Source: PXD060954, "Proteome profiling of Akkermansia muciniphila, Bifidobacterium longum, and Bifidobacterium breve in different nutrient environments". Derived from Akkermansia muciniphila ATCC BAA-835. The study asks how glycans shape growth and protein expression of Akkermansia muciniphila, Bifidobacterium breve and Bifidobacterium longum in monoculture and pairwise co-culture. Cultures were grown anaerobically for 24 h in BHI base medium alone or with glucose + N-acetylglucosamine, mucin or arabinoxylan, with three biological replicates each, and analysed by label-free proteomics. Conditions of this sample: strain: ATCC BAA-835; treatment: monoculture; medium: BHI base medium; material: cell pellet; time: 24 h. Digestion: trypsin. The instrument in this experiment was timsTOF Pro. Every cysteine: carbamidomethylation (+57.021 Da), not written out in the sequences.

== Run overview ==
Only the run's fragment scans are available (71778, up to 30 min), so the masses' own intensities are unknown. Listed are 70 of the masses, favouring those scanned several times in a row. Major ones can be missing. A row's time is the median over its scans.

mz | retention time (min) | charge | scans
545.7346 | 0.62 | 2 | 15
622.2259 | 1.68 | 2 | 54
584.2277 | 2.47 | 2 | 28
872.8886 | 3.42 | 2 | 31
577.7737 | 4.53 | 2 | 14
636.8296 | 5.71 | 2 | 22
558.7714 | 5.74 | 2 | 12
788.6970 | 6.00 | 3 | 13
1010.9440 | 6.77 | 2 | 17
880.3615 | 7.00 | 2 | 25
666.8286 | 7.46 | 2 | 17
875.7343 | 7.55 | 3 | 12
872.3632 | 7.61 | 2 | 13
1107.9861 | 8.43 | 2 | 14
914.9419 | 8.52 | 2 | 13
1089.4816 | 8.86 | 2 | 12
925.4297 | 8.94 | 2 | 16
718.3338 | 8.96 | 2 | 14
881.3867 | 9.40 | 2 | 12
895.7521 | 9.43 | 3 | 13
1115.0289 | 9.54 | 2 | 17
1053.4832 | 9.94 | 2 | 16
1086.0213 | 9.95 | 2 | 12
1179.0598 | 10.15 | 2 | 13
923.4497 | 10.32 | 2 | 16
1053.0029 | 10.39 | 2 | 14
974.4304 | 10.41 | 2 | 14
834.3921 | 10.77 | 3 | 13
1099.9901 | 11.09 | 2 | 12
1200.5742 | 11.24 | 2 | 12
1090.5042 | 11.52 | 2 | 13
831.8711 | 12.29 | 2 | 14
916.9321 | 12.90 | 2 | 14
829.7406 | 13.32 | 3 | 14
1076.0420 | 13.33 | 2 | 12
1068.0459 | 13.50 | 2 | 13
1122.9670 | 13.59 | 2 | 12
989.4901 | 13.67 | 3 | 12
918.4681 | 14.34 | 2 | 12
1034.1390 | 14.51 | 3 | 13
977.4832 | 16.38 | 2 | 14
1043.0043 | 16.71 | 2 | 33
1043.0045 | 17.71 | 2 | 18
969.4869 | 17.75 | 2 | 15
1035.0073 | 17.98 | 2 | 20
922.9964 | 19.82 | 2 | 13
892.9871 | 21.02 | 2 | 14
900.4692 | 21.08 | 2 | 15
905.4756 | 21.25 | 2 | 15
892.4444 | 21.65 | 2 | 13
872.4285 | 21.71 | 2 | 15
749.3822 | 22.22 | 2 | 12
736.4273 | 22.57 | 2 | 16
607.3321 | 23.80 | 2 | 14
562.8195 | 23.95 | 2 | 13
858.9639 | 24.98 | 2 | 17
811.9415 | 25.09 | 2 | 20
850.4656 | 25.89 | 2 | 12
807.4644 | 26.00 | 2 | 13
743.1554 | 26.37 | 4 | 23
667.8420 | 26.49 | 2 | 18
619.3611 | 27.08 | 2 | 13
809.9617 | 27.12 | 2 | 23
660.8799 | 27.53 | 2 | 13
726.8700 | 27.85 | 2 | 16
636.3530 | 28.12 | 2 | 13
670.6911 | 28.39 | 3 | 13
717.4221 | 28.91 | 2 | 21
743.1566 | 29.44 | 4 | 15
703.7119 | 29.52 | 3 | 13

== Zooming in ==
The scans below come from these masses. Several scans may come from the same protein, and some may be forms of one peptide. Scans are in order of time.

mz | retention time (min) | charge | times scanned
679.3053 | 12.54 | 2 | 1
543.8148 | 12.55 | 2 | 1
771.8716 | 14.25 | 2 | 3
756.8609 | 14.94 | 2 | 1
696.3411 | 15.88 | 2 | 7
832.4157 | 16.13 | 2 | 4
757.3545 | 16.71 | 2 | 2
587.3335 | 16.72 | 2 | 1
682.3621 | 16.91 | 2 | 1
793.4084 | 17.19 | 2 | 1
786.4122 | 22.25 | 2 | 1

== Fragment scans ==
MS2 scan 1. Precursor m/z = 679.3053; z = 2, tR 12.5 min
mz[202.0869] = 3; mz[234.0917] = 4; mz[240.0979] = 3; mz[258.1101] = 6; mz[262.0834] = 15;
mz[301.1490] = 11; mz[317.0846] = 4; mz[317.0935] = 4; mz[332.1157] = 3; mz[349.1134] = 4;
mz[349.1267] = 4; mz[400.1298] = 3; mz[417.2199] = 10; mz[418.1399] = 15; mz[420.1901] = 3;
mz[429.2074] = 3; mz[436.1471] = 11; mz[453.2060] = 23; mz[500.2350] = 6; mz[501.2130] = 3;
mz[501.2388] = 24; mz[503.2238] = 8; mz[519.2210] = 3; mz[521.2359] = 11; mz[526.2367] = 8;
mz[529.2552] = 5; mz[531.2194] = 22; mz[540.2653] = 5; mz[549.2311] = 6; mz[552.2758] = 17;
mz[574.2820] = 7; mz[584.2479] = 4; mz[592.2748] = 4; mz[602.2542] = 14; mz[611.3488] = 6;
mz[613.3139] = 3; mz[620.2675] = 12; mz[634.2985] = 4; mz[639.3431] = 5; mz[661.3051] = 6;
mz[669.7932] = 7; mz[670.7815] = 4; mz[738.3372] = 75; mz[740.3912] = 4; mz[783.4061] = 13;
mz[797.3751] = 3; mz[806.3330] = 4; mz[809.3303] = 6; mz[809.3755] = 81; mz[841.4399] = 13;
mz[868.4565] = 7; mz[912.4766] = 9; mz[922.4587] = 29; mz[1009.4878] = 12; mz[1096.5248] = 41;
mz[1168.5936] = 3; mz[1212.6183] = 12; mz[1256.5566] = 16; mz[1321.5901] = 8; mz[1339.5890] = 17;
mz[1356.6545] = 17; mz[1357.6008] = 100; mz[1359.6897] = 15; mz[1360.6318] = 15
Peptide: TCSSLAGEVYDR
Confidence in the match: 99%
From: Glycosyl transferase family 51 (Amuc_1241, B2URI1)
Peak labels: y3+ 453.2060, y4+ 552.2758, y6+ 738.3372, y7+ 809.3755, y8+ 922.4587, y9+ 1009.4878, y10+ 1096.5248, y11+ 1256.5566, b2+ 262.0834, b3+ 349.1134, b4+ 436.1471, b5+ 549.2311, b6+ 620.2675, b8+ 806.3330, b4-H2O+ 418.1399, b5-H2O+ 531.2194, b6-H2O+ 602.2542, a2+ 234.0917, a5+ 521.2359, a6+ 592.2748, p-NH3++ 670.7815, p+ 1357.6008

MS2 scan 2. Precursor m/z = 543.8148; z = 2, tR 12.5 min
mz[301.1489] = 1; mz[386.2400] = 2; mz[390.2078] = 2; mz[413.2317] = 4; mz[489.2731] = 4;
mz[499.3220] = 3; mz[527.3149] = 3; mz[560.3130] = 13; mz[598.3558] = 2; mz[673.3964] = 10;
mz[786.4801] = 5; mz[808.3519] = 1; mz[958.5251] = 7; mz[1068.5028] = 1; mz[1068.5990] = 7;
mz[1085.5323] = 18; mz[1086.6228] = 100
Peptide: KGDLLAVTGGR
Confidence in the match: 99%
From: Glycosyl transferase family 51 (Amuc_1241, B2URI1)
Peak labels: y4+ 390.2078, y5+ 489.2731, y6+ 560.3130, y7+ 673.3964, y8+ 786.4801, y10+ 958.5251, b3+ 301.1489, b5+ 527.3149, b6+ 598.3558, a5+ 499.3220, p+ 1086.6228

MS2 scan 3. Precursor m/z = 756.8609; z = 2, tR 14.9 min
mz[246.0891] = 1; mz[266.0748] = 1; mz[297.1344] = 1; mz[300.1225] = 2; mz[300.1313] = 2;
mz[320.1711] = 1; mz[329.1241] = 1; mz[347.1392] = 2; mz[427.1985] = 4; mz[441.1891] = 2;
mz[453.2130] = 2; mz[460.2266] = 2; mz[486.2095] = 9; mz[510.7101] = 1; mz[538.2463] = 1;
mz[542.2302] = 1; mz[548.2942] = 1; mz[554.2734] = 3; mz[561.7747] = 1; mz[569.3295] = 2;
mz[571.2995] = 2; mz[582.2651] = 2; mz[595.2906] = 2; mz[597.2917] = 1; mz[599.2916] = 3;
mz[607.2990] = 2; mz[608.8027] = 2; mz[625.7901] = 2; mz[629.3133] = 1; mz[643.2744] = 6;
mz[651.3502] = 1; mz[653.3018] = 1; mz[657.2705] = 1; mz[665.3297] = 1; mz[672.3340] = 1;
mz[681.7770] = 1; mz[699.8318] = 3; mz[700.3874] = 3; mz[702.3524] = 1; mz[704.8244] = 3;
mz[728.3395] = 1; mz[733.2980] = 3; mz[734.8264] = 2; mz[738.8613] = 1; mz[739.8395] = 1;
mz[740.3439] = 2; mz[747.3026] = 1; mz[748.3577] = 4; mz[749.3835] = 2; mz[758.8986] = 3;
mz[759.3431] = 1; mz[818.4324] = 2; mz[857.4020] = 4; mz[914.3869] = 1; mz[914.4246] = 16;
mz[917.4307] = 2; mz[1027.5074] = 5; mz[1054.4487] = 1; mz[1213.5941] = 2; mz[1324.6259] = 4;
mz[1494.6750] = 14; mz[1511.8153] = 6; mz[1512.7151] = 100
Peptide: NGQWIGTLTDHDR
Confidence in the match: 99%
From: Glycosyl transferase family 51 (Amuc_1241, B2URI1)
Peak labels: y3+ 427.1985, y4+ 542.2302, y5+ 643.2744, y7+ 857.4020, y8+ 914.4246, y9+ 1027.5074, y10+ 1213.5941, y10++ 607.2990, y12++ 699.8318, b3+ 300.1313, b4+ 486.2095, b5+ 599.2916, y11-NH3+ 1324.6259, b5-NH3+ 582.2651, b7-NH3+ 740.3439, a5+ 571.2995, p-NH3++ 748.3577, p+ 1512.7151

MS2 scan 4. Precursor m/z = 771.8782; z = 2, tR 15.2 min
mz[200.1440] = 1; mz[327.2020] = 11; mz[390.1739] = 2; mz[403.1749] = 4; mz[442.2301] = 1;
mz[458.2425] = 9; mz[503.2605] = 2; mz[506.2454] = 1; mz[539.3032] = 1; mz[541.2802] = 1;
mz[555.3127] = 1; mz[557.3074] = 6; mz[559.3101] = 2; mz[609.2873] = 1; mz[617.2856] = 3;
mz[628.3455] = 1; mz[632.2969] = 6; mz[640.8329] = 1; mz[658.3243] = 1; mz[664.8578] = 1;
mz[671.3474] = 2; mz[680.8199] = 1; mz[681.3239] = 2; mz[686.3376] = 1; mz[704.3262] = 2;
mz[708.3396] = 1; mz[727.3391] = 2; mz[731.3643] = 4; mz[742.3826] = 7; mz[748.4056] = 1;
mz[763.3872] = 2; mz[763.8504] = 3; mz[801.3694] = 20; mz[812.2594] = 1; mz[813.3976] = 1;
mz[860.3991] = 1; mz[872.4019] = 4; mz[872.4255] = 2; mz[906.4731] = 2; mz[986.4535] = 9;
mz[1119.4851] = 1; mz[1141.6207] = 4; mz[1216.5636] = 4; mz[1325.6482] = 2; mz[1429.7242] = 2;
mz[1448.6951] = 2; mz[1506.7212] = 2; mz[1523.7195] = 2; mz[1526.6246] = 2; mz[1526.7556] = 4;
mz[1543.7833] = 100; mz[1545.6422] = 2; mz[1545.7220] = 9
Peptide: NLVMVNAPSPEESR
Confidence in the match: 99%
From: Glycosyl transferase family 51 (Amuc_1241, B2URI1)
Peak labels: y5+ 617.2856, y6+ 704.3262, y7+ 801.3694, y8+ 872.4019, y9+ 986.4535, y11+ 1216.5636, y12++ 658.3243, b3+ 327.2020, b4+ 458.2425, b5+ 557.3074, b6+ 671.3474, b7+ 742.3826, b5-H2O+ 539.3032

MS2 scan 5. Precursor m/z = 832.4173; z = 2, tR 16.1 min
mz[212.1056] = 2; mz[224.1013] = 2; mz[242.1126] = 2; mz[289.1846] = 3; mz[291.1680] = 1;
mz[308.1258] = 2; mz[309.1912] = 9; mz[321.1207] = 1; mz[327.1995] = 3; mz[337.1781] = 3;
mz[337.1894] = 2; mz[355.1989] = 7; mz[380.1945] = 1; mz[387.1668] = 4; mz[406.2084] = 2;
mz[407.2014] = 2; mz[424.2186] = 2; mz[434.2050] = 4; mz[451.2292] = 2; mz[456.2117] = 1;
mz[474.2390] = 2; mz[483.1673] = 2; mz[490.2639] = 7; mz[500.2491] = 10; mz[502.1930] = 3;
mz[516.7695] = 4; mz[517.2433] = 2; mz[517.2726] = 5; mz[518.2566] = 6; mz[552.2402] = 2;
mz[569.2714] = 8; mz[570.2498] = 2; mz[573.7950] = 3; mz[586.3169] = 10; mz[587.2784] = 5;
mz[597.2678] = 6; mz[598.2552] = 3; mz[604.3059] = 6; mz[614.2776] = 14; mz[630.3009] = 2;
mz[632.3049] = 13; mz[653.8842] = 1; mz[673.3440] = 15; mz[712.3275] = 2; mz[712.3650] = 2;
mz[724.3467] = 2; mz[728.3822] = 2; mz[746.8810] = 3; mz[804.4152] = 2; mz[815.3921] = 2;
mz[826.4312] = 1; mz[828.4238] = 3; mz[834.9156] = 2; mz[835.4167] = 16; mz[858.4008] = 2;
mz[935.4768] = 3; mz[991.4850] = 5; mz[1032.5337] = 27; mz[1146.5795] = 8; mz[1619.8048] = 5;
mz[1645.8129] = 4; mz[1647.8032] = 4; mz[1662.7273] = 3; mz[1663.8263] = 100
Peptide: GPSIYNPVYSPEAAAK
Confidence in the match: 99%
From: Glycosyl transferase family 51 (Amuc_1241, B2URI1)
Peak labels: y3+ 289.1846, y6+ 586.3169, y7+ 673.3440, y9+ 935.4768, y10+ 1032.5337, y10++ 516.7695, y11+ 1146.5795, y11++ 573.7950, b3+ 242.1126, b4+ 355.1989, b5+ 518.2566, b6+ 632.3049, b8+ 828.4238, b9+ 991.4850, y14-NH3++ 746.8810, b3-H2O+ 224.1013, b4-H2O+ 337.1894, b5-H2O+ 500.2491, b7-NH3+ 712.3275, a4+ 327.1995, a5+ 490.2639, a6+ 604.3059, p+ 1663.8263

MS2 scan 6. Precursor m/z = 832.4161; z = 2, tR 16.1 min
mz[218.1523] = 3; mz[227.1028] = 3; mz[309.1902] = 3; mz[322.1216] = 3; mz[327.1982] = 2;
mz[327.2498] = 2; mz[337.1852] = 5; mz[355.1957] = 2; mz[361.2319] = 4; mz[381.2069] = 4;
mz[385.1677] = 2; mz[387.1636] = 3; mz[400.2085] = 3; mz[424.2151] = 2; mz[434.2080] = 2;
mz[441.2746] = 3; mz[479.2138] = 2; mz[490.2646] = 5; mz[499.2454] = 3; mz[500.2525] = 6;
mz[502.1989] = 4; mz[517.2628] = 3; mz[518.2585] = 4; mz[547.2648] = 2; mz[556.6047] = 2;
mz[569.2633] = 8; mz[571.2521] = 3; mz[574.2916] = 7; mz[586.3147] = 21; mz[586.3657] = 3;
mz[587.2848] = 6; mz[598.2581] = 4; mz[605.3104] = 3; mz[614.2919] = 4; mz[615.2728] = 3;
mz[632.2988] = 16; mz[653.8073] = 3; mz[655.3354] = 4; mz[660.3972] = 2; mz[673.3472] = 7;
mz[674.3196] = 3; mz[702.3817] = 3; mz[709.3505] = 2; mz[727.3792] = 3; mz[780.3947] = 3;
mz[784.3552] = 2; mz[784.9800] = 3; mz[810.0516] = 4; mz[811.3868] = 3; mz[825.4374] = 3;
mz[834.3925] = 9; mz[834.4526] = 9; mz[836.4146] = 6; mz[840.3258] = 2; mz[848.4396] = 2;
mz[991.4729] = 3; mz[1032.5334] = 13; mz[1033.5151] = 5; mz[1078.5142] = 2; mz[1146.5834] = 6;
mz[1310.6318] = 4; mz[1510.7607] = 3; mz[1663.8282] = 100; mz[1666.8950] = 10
The same precursor as scan 5 and at about the same time. The peaks in common include that scan's b4+, b5+, b6+, b9+, y6+, y7+, y10+ and y11+.
Peptide: GPSIYNPVYSPEAAAK
Confidence in the match: 90%
From: Glycosyl transferase family 51 (Amuc_1241, B2URI1)
Peak labels: y2+ 218.1523, y6+ 586.3147, y7+ 673.3472, y8+ 836.4146, y10+ 1032.5334, y11+ 1146.5834, b4+ 355.1957, b5+ 518.2585, b6+ 632.2988, b9+ 991.4729, b10+ 1078.5142, b4-H2O+ 337.1852, b5-H2O+ 500.2525, b6-H2O+ 614.2919, b6-NH3+ 615.2728, b8-NH3+ 811.3868, a4+ 327.1982, a5+ 490.2646, p+ 1663.8282, SPEA internal 385.1677

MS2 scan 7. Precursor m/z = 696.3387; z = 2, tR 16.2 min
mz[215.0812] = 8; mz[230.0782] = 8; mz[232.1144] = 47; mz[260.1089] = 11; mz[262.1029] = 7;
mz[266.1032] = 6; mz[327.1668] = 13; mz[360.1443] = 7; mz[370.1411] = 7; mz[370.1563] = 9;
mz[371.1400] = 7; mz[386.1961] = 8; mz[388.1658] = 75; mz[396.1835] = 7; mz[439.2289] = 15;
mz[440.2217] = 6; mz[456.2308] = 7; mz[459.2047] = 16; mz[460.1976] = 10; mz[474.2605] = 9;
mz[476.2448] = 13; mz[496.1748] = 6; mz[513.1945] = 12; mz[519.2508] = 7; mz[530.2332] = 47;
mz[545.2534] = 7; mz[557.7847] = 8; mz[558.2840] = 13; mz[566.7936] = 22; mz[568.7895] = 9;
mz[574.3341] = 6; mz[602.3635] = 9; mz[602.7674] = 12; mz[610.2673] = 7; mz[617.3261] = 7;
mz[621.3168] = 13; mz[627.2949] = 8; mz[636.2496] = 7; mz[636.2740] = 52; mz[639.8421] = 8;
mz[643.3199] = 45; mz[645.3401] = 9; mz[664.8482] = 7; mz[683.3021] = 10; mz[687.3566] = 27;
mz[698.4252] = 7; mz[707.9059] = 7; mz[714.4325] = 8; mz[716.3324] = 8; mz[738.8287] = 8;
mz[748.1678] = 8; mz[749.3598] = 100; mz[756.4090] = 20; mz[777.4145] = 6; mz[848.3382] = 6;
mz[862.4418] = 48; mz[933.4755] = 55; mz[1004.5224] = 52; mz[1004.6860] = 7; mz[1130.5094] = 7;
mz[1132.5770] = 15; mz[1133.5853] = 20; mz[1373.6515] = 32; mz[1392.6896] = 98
Peptide: CVQAAILCVDSR
Confidence in the match: 99%
From: Glycosyl transferase family 51 (Amuc_1241, B2URI1)
Peak labels: y4+ 476.2448, y5+ 636.2740, y6+ 749.3598, y7+ 862.4418, y8+ 933.4755, y9+ 1004.5224, y10+ 1132.5770, y10++ 566.7936, b2+ 260.1089, b3+ 388.1658, b4+ 459.2047, b5+ 530.2332, b6+ 643.3199, b7+ 756.4090, y3-NH3+ 360.1443, y10-H2O++ 557.7847, y10-NH3++ 558.2840, b3-H2O+ 370.1563, b3-NH3+ 371.1400, a2+ 232.1144, y10+ iso1 1133.5853

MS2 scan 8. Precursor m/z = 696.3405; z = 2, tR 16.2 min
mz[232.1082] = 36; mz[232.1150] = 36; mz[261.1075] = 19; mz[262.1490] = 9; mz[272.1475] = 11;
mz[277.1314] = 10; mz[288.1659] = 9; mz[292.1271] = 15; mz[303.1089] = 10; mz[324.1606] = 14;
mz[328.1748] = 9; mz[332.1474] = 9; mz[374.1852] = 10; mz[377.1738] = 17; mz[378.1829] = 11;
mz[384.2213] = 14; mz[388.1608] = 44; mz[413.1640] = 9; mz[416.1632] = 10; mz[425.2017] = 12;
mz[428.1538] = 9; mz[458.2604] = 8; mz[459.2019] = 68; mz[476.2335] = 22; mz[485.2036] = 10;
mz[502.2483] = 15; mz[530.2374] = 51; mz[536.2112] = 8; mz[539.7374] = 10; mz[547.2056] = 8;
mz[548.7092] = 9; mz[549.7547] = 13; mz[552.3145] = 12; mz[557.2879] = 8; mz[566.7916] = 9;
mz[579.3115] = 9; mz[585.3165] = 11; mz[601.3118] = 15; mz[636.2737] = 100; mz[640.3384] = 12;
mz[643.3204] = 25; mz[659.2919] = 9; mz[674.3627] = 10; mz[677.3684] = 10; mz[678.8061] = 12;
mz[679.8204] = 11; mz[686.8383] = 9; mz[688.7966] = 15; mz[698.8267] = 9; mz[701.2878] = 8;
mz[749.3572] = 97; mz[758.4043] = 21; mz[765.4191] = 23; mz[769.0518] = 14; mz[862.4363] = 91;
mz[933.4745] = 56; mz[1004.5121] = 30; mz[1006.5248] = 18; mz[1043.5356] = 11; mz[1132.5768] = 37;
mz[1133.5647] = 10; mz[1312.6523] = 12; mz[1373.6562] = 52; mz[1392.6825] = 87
The same precursor as scan 7 and at about the same time. The peaks in common include that scan's b6+, y5+, y6+, y7+, y8+, y9+, y10+ and y10++.
Peptide: CVQAAILCVDSR
Confidence in the match: 99%
From: Glycosyl transferase family 51 (Amuc_1241, B2URI1)
Peak labels: y2+ 262.1490, y3+ 377.1738, y5+ 636.2737, y6+ 749.3572, y7+ 862.4363, y8+ 933.4745, y9+ 1004.5121, y10+ 1132.5768, y10++ 566.7916, b3+ 388.1608, b4+ 459.2019, b5+ 530.2374, b6+ 643.3204, a2+ 232.1082, QAAI internal 384.2213

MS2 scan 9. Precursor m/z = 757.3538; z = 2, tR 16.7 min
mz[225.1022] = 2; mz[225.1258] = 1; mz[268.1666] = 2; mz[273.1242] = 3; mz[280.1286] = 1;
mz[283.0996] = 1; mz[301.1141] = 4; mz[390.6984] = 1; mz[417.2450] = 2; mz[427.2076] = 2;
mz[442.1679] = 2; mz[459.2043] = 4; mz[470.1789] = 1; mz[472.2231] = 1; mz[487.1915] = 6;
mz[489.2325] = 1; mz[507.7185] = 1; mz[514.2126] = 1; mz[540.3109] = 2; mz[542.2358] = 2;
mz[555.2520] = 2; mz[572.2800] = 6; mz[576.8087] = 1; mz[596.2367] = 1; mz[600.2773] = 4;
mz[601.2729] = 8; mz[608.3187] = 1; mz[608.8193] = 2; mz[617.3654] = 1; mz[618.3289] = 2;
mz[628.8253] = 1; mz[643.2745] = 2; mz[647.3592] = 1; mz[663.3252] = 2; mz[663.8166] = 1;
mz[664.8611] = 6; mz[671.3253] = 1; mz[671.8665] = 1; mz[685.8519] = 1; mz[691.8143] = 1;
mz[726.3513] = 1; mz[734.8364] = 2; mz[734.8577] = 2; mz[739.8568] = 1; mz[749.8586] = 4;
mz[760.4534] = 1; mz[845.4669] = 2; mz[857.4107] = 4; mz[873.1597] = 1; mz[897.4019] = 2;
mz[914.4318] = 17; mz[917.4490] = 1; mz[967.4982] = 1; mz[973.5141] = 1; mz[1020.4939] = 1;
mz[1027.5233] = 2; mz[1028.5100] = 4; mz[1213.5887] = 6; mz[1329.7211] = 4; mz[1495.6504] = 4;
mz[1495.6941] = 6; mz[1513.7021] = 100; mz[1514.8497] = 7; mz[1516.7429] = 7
Against scan 3, this peptide measures about 0.99 Da heavier. Recurring here: that scan's y3+, y4+, y5+, y7+, y8+, y9+ and y10+. Shifted by that mass: scan 3's b3+ to 301.1141, b4+ to 487.1915, b5+ to 600.2773.
Peptide: N(+0.98)GQWIGTLTDHDR
Confidence in the match: 95%
From: Glycosyl transferase family 51 (Amuc_1241, B2URI1)
Peak labels: y3+ 427.2076, y4+ 542.2358, y5+ 643.2745, y7+ 857.4107, y8+ 914.4318, y9+ 1027.5233, y10+ 1213.5887, y11++ 671.3253, b3+ 301.1141, b4+ 487.1915, b5+ 600.2773, y8-NH3+ 897.4019, b3-H2O+ 283.0996, a3+ 273.1242, a5+ 572.2800, p+ 1513.7021

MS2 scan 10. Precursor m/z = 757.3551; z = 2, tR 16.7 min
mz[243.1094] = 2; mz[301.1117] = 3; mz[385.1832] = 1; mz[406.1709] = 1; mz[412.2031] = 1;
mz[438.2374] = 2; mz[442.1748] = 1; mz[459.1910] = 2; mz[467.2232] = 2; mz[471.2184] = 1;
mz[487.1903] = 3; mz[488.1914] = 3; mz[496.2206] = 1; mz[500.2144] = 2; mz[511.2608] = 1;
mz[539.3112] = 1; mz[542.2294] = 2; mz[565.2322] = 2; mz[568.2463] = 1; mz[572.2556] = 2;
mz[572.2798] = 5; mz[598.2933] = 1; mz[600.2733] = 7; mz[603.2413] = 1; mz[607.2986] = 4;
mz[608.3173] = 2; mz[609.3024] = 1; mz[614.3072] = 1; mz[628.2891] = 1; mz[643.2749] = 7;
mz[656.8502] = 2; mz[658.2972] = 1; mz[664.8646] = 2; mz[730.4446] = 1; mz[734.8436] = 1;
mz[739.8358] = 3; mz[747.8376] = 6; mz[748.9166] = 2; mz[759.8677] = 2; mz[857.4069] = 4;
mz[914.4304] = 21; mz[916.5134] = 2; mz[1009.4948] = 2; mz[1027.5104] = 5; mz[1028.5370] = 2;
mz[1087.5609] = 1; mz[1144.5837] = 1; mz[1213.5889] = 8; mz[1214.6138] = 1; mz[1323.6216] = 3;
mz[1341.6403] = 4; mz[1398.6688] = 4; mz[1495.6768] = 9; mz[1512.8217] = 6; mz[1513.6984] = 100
The same precursor as scan 9 and at about the same time. Recurring here: scan 9's b4+, b5+, y4+, y5+, y7+, y8+, y9+ and y10+.
Peptide: N(+0.98)GQWIGTLTDHDR
Confidence in the match: 99%
From: Glycosyl transferase family 51 (Amuc_1241, B2URI1)
Peak labels: y4+ 542.2294, y5+ 643.2749, y7+ 857.4069, y8+ 914.4304, y9+ 1027.5104, y10+ 1213.5889, y10++ 607.2986, y11+ 1341.6403, y12+ 1398.6688, b3+ 301.1117, b4+ 487.1903, b5+ 600.2733, y9-H2O+ 1009.4948, y10-H2O++ 598.2933, a5+ 572.2798, p+ 1513.6984, LTDH internal 467.2232

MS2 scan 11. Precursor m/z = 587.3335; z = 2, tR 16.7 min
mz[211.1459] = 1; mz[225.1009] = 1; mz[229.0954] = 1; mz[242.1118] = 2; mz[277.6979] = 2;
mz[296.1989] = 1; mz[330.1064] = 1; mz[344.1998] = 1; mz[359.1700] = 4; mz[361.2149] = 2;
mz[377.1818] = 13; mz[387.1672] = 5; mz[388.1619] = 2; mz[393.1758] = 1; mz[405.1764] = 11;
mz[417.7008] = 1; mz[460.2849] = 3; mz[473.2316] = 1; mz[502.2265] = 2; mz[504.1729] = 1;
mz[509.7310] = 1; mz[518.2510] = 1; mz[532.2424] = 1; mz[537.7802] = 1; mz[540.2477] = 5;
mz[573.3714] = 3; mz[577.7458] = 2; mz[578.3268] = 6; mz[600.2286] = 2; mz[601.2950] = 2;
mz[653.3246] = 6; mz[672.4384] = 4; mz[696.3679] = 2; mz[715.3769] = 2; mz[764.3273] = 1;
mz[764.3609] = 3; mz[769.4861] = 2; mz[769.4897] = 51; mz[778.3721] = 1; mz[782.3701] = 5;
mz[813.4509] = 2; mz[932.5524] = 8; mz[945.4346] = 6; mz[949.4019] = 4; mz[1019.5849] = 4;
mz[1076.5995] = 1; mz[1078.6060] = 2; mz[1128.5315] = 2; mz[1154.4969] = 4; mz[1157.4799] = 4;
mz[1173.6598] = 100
Peptide: PGSYPVLVVSR
Confidence in the match: 99%
From: Glycosyl transferase family 51 (Amuc_1241, B2URI1)
Peak labels: y3+ 361.2149, y4+ 460.2849, y5+ 573.3714, y6+ 672.4384, y7+ 769.4897, y8+ 932.5524, y9+ 1019.5849, y10+ 1076.5995, b3+ 242.1118, b4+ 405.1764, b5+ 502.2265, b6+ 601.2950, b8+ 813.4509, b4-H2O+ 387.1672, b7-H2O+ 696.3679, a4+ 377.1818, p-H2O++ 578.3268, p+ 1173.6598

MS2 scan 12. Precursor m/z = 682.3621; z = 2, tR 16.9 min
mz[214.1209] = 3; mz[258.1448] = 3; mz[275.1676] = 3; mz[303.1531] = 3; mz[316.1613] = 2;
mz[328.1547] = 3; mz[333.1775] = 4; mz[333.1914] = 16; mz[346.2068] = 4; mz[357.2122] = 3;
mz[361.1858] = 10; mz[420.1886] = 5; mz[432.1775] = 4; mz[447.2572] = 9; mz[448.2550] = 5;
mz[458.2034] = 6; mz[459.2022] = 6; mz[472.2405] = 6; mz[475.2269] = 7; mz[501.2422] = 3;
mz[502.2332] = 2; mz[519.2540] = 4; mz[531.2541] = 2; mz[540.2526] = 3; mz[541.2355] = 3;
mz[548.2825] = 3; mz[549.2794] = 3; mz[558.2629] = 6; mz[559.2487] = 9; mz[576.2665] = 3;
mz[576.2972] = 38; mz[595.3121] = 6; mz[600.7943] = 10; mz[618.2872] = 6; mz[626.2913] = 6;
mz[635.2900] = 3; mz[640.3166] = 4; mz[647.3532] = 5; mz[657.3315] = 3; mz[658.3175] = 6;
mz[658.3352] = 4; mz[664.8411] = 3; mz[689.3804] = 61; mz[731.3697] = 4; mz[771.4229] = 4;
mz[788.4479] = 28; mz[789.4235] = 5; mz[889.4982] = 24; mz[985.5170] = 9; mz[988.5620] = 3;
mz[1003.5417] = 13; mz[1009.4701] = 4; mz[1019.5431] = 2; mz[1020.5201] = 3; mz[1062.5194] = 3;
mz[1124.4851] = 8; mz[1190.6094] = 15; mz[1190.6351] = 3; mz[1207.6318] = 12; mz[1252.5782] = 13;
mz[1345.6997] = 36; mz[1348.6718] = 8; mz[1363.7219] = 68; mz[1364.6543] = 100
Peptide: GVGFNTVIETAQK
Confidence in the match: 99%
From: Glycosyl transferase family 51 (Amuc_1241, B2URI1)
Peak labels: y2+ 275.1676, y3+ 346.2068, y4+ 447.2572, y5+ 576.2972, y6+ 689.3804, y7+ 788.4479, y8+ 889.4982, y9+ 1003.5417, y11+ 1207.6318, b3+ 214.1209, b4+ 361.1858, b5+ 475.2269, b6+ 576.2665, y2-NH3+ 258.1448, y7-NH3+ 771.4229, y9-H2O+ 985.5170, y11-NH3+ 1190.6094, y11-H2O++ 595.3121, b5-NH3+ 458.2034, b6-H2O+ 558.2629, b6-NH3+ 559.2487, b7-H2O+ 657.3315, b7-NH3+ 658.3175, a4+ 333.1914, a6+ 548.2825, p+ 1363.7219, GFNT internal 420.1886

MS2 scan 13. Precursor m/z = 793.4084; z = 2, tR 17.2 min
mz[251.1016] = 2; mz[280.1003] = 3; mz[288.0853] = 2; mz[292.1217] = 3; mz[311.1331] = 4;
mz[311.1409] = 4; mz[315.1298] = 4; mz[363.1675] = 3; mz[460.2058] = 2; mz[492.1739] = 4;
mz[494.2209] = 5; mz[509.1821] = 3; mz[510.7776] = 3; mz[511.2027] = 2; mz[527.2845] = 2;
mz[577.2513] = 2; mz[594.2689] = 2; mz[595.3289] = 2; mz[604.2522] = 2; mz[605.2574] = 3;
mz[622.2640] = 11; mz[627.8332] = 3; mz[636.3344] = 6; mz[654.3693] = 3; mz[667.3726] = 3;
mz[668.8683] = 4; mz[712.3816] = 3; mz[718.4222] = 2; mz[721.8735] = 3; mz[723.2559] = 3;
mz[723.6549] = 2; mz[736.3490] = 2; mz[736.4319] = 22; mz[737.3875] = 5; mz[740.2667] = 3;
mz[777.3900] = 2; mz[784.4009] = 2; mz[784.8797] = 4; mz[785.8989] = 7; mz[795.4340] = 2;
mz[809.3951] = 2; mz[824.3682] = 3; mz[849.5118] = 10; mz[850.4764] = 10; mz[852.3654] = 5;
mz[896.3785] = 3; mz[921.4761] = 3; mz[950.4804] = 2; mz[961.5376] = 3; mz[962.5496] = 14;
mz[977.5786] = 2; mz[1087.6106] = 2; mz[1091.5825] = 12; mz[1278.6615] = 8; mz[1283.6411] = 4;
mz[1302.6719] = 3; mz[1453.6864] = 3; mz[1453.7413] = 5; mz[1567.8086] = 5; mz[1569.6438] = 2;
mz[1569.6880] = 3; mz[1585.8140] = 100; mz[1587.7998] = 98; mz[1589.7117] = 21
Peptide: YSKDEILTAYLNR
Confidence in the match: 70%
From: Glycosyl transferase family 51 (Amuc_1241, B2URI1), if the peptide is right
Peak labels: y5+ 636.3344, y6+ 737.3875, y7+ 850.4764, b2+ 251.1016, b4+ 494.2209, b6+ 736.3490, b8+ 950.4804, b5-H2O+ 605.2574, p-H2O++ 784.4009, p+ 1585.8140

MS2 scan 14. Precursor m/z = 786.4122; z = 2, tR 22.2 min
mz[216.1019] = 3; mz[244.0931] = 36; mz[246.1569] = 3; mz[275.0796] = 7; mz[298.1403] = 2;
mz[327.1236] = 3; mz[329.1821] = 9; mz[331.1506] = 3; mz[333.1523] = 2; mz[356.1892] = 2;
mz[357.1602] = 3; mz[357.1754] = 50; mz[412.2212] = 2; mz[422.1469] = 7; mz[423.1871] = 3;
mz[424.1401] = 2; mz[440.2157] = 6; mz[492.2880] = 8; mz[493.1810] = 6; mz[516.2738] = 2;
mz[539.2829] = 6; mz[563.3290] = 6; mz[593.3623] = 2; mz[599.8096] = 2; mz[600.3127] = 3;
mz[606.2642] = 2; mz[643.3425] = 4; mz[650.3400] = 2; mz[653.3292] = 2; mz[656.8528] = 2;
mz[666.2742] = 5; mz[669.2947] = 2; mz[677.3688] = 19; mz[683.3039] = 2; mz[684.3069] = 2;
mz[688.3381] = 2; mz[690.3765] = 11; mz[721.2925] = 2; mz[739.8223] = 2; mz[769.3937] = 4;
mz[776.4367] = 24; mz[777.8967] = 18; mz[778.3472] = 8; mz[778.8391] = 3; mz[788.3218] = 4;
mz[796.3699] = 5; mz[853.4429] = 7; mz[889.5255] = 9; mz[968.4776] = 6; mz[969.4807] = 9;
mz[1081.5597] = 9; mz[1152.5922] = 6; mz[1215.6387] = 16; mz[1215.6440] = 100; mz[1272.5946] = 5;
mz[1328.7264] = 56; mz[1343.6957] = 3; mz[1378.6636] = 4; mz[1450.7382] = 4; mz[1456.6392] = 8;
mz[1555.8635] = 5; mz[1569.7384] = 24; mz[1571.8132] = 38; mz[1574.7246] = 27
Peptide: NELPDNLVNAFVAR
Confidence in the match: 99%
From: Glycosyl transferase family 51 (Amuc_1241, B2URI1)
Peak labels: y2+ 246.1569, y4+ 492.2880, y5+ 563.3290, y6+ 677.3688, y7+ 776.4367, y8+ 889.5255, y11+ 1215.6440, y12+ 1328.7264, b2+ 244.0931, b3+ 357.1754, b6+ 683.3039, b7+ 796.3699, y11-NH3++ 599.8096, b6-NH3+ 666.2742, a2+ 216.1019, a3+ 329.1821, p-NH3++ 777.8967, p+ 1571.8132, NAF internal 333.1523, LPDN internal 440.2157, PDNLV internal 539.2829, y11-NH3++ iso1 600.3127
Probable co-eluting peptide: NCFALDYPAFDIK (2+, m/z 787.37): b2+ 275.0796, b3+ 422.1469, b4+ 493.1810, b5+ 606.2642, y6+ 690.3765, b6+ 721.2925, y7+ 853.4429, y9+ 1081.5597, y10+ 1152.5922

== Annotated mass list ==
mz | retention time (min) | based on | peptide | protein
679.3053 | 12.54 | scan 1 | TCSSLAGEVYDR | Glycosyl transferase family 51 (B2URI1)
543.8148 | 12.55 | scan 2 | KGDLLAVTGGR | Glycosyl transferase family 51 (B2URI1)
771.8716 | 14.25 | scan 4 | NLVMVNAPSPEESR | Glycosyl transferase family 51 (B2URI1)
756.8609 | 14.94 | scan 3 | NGQWIGTLTDHDR | Glycosyl transferase family 51 (B2URI1)
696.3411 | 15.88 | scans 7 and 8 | CVQAAILCVDSR | Glycosyl transferase family 51 (B2URI1)
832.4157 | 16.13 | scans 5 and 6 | GPSIYNPVYSPEAAAK | Glycosyl transferase family 51 (B2URI1)
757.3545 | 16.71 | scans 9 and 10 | N(+0.98)GQWIGTLTDHDR | Glycosyl transferase family 51 (B2URI1)
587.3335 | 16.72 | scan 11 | PGSYPVLVVSR | Glycosyl transferase family 51 (B2URI1)
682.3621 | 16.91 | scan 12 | GVGFNTVIETAQK | Glycosyl transferase family 51 (B2URI1)
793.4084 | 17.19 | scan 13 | YSKDEILTAYLNR (uncertain) | Glycosyl transferase family 51 (B2URI1), if the peptide is right
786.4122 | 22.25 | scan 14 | NELPDNLVNAFVAR | Glycosyl transferase family 51 (B2URI1)

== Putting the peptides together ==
- Scans 1, 2, 3, 4, 5, 6, 7, 8, 9, 10, 11, 12 and 14: 9 peptides of Glycosyl transferase family 51 (Amuc_1241, B2URI1). These scans cover residues 65-77, 83-96, 216-231, 269-279, 341-363, 408-420, 473-486 and 562-573 of its 597 residues. Scan 13 may belong here too.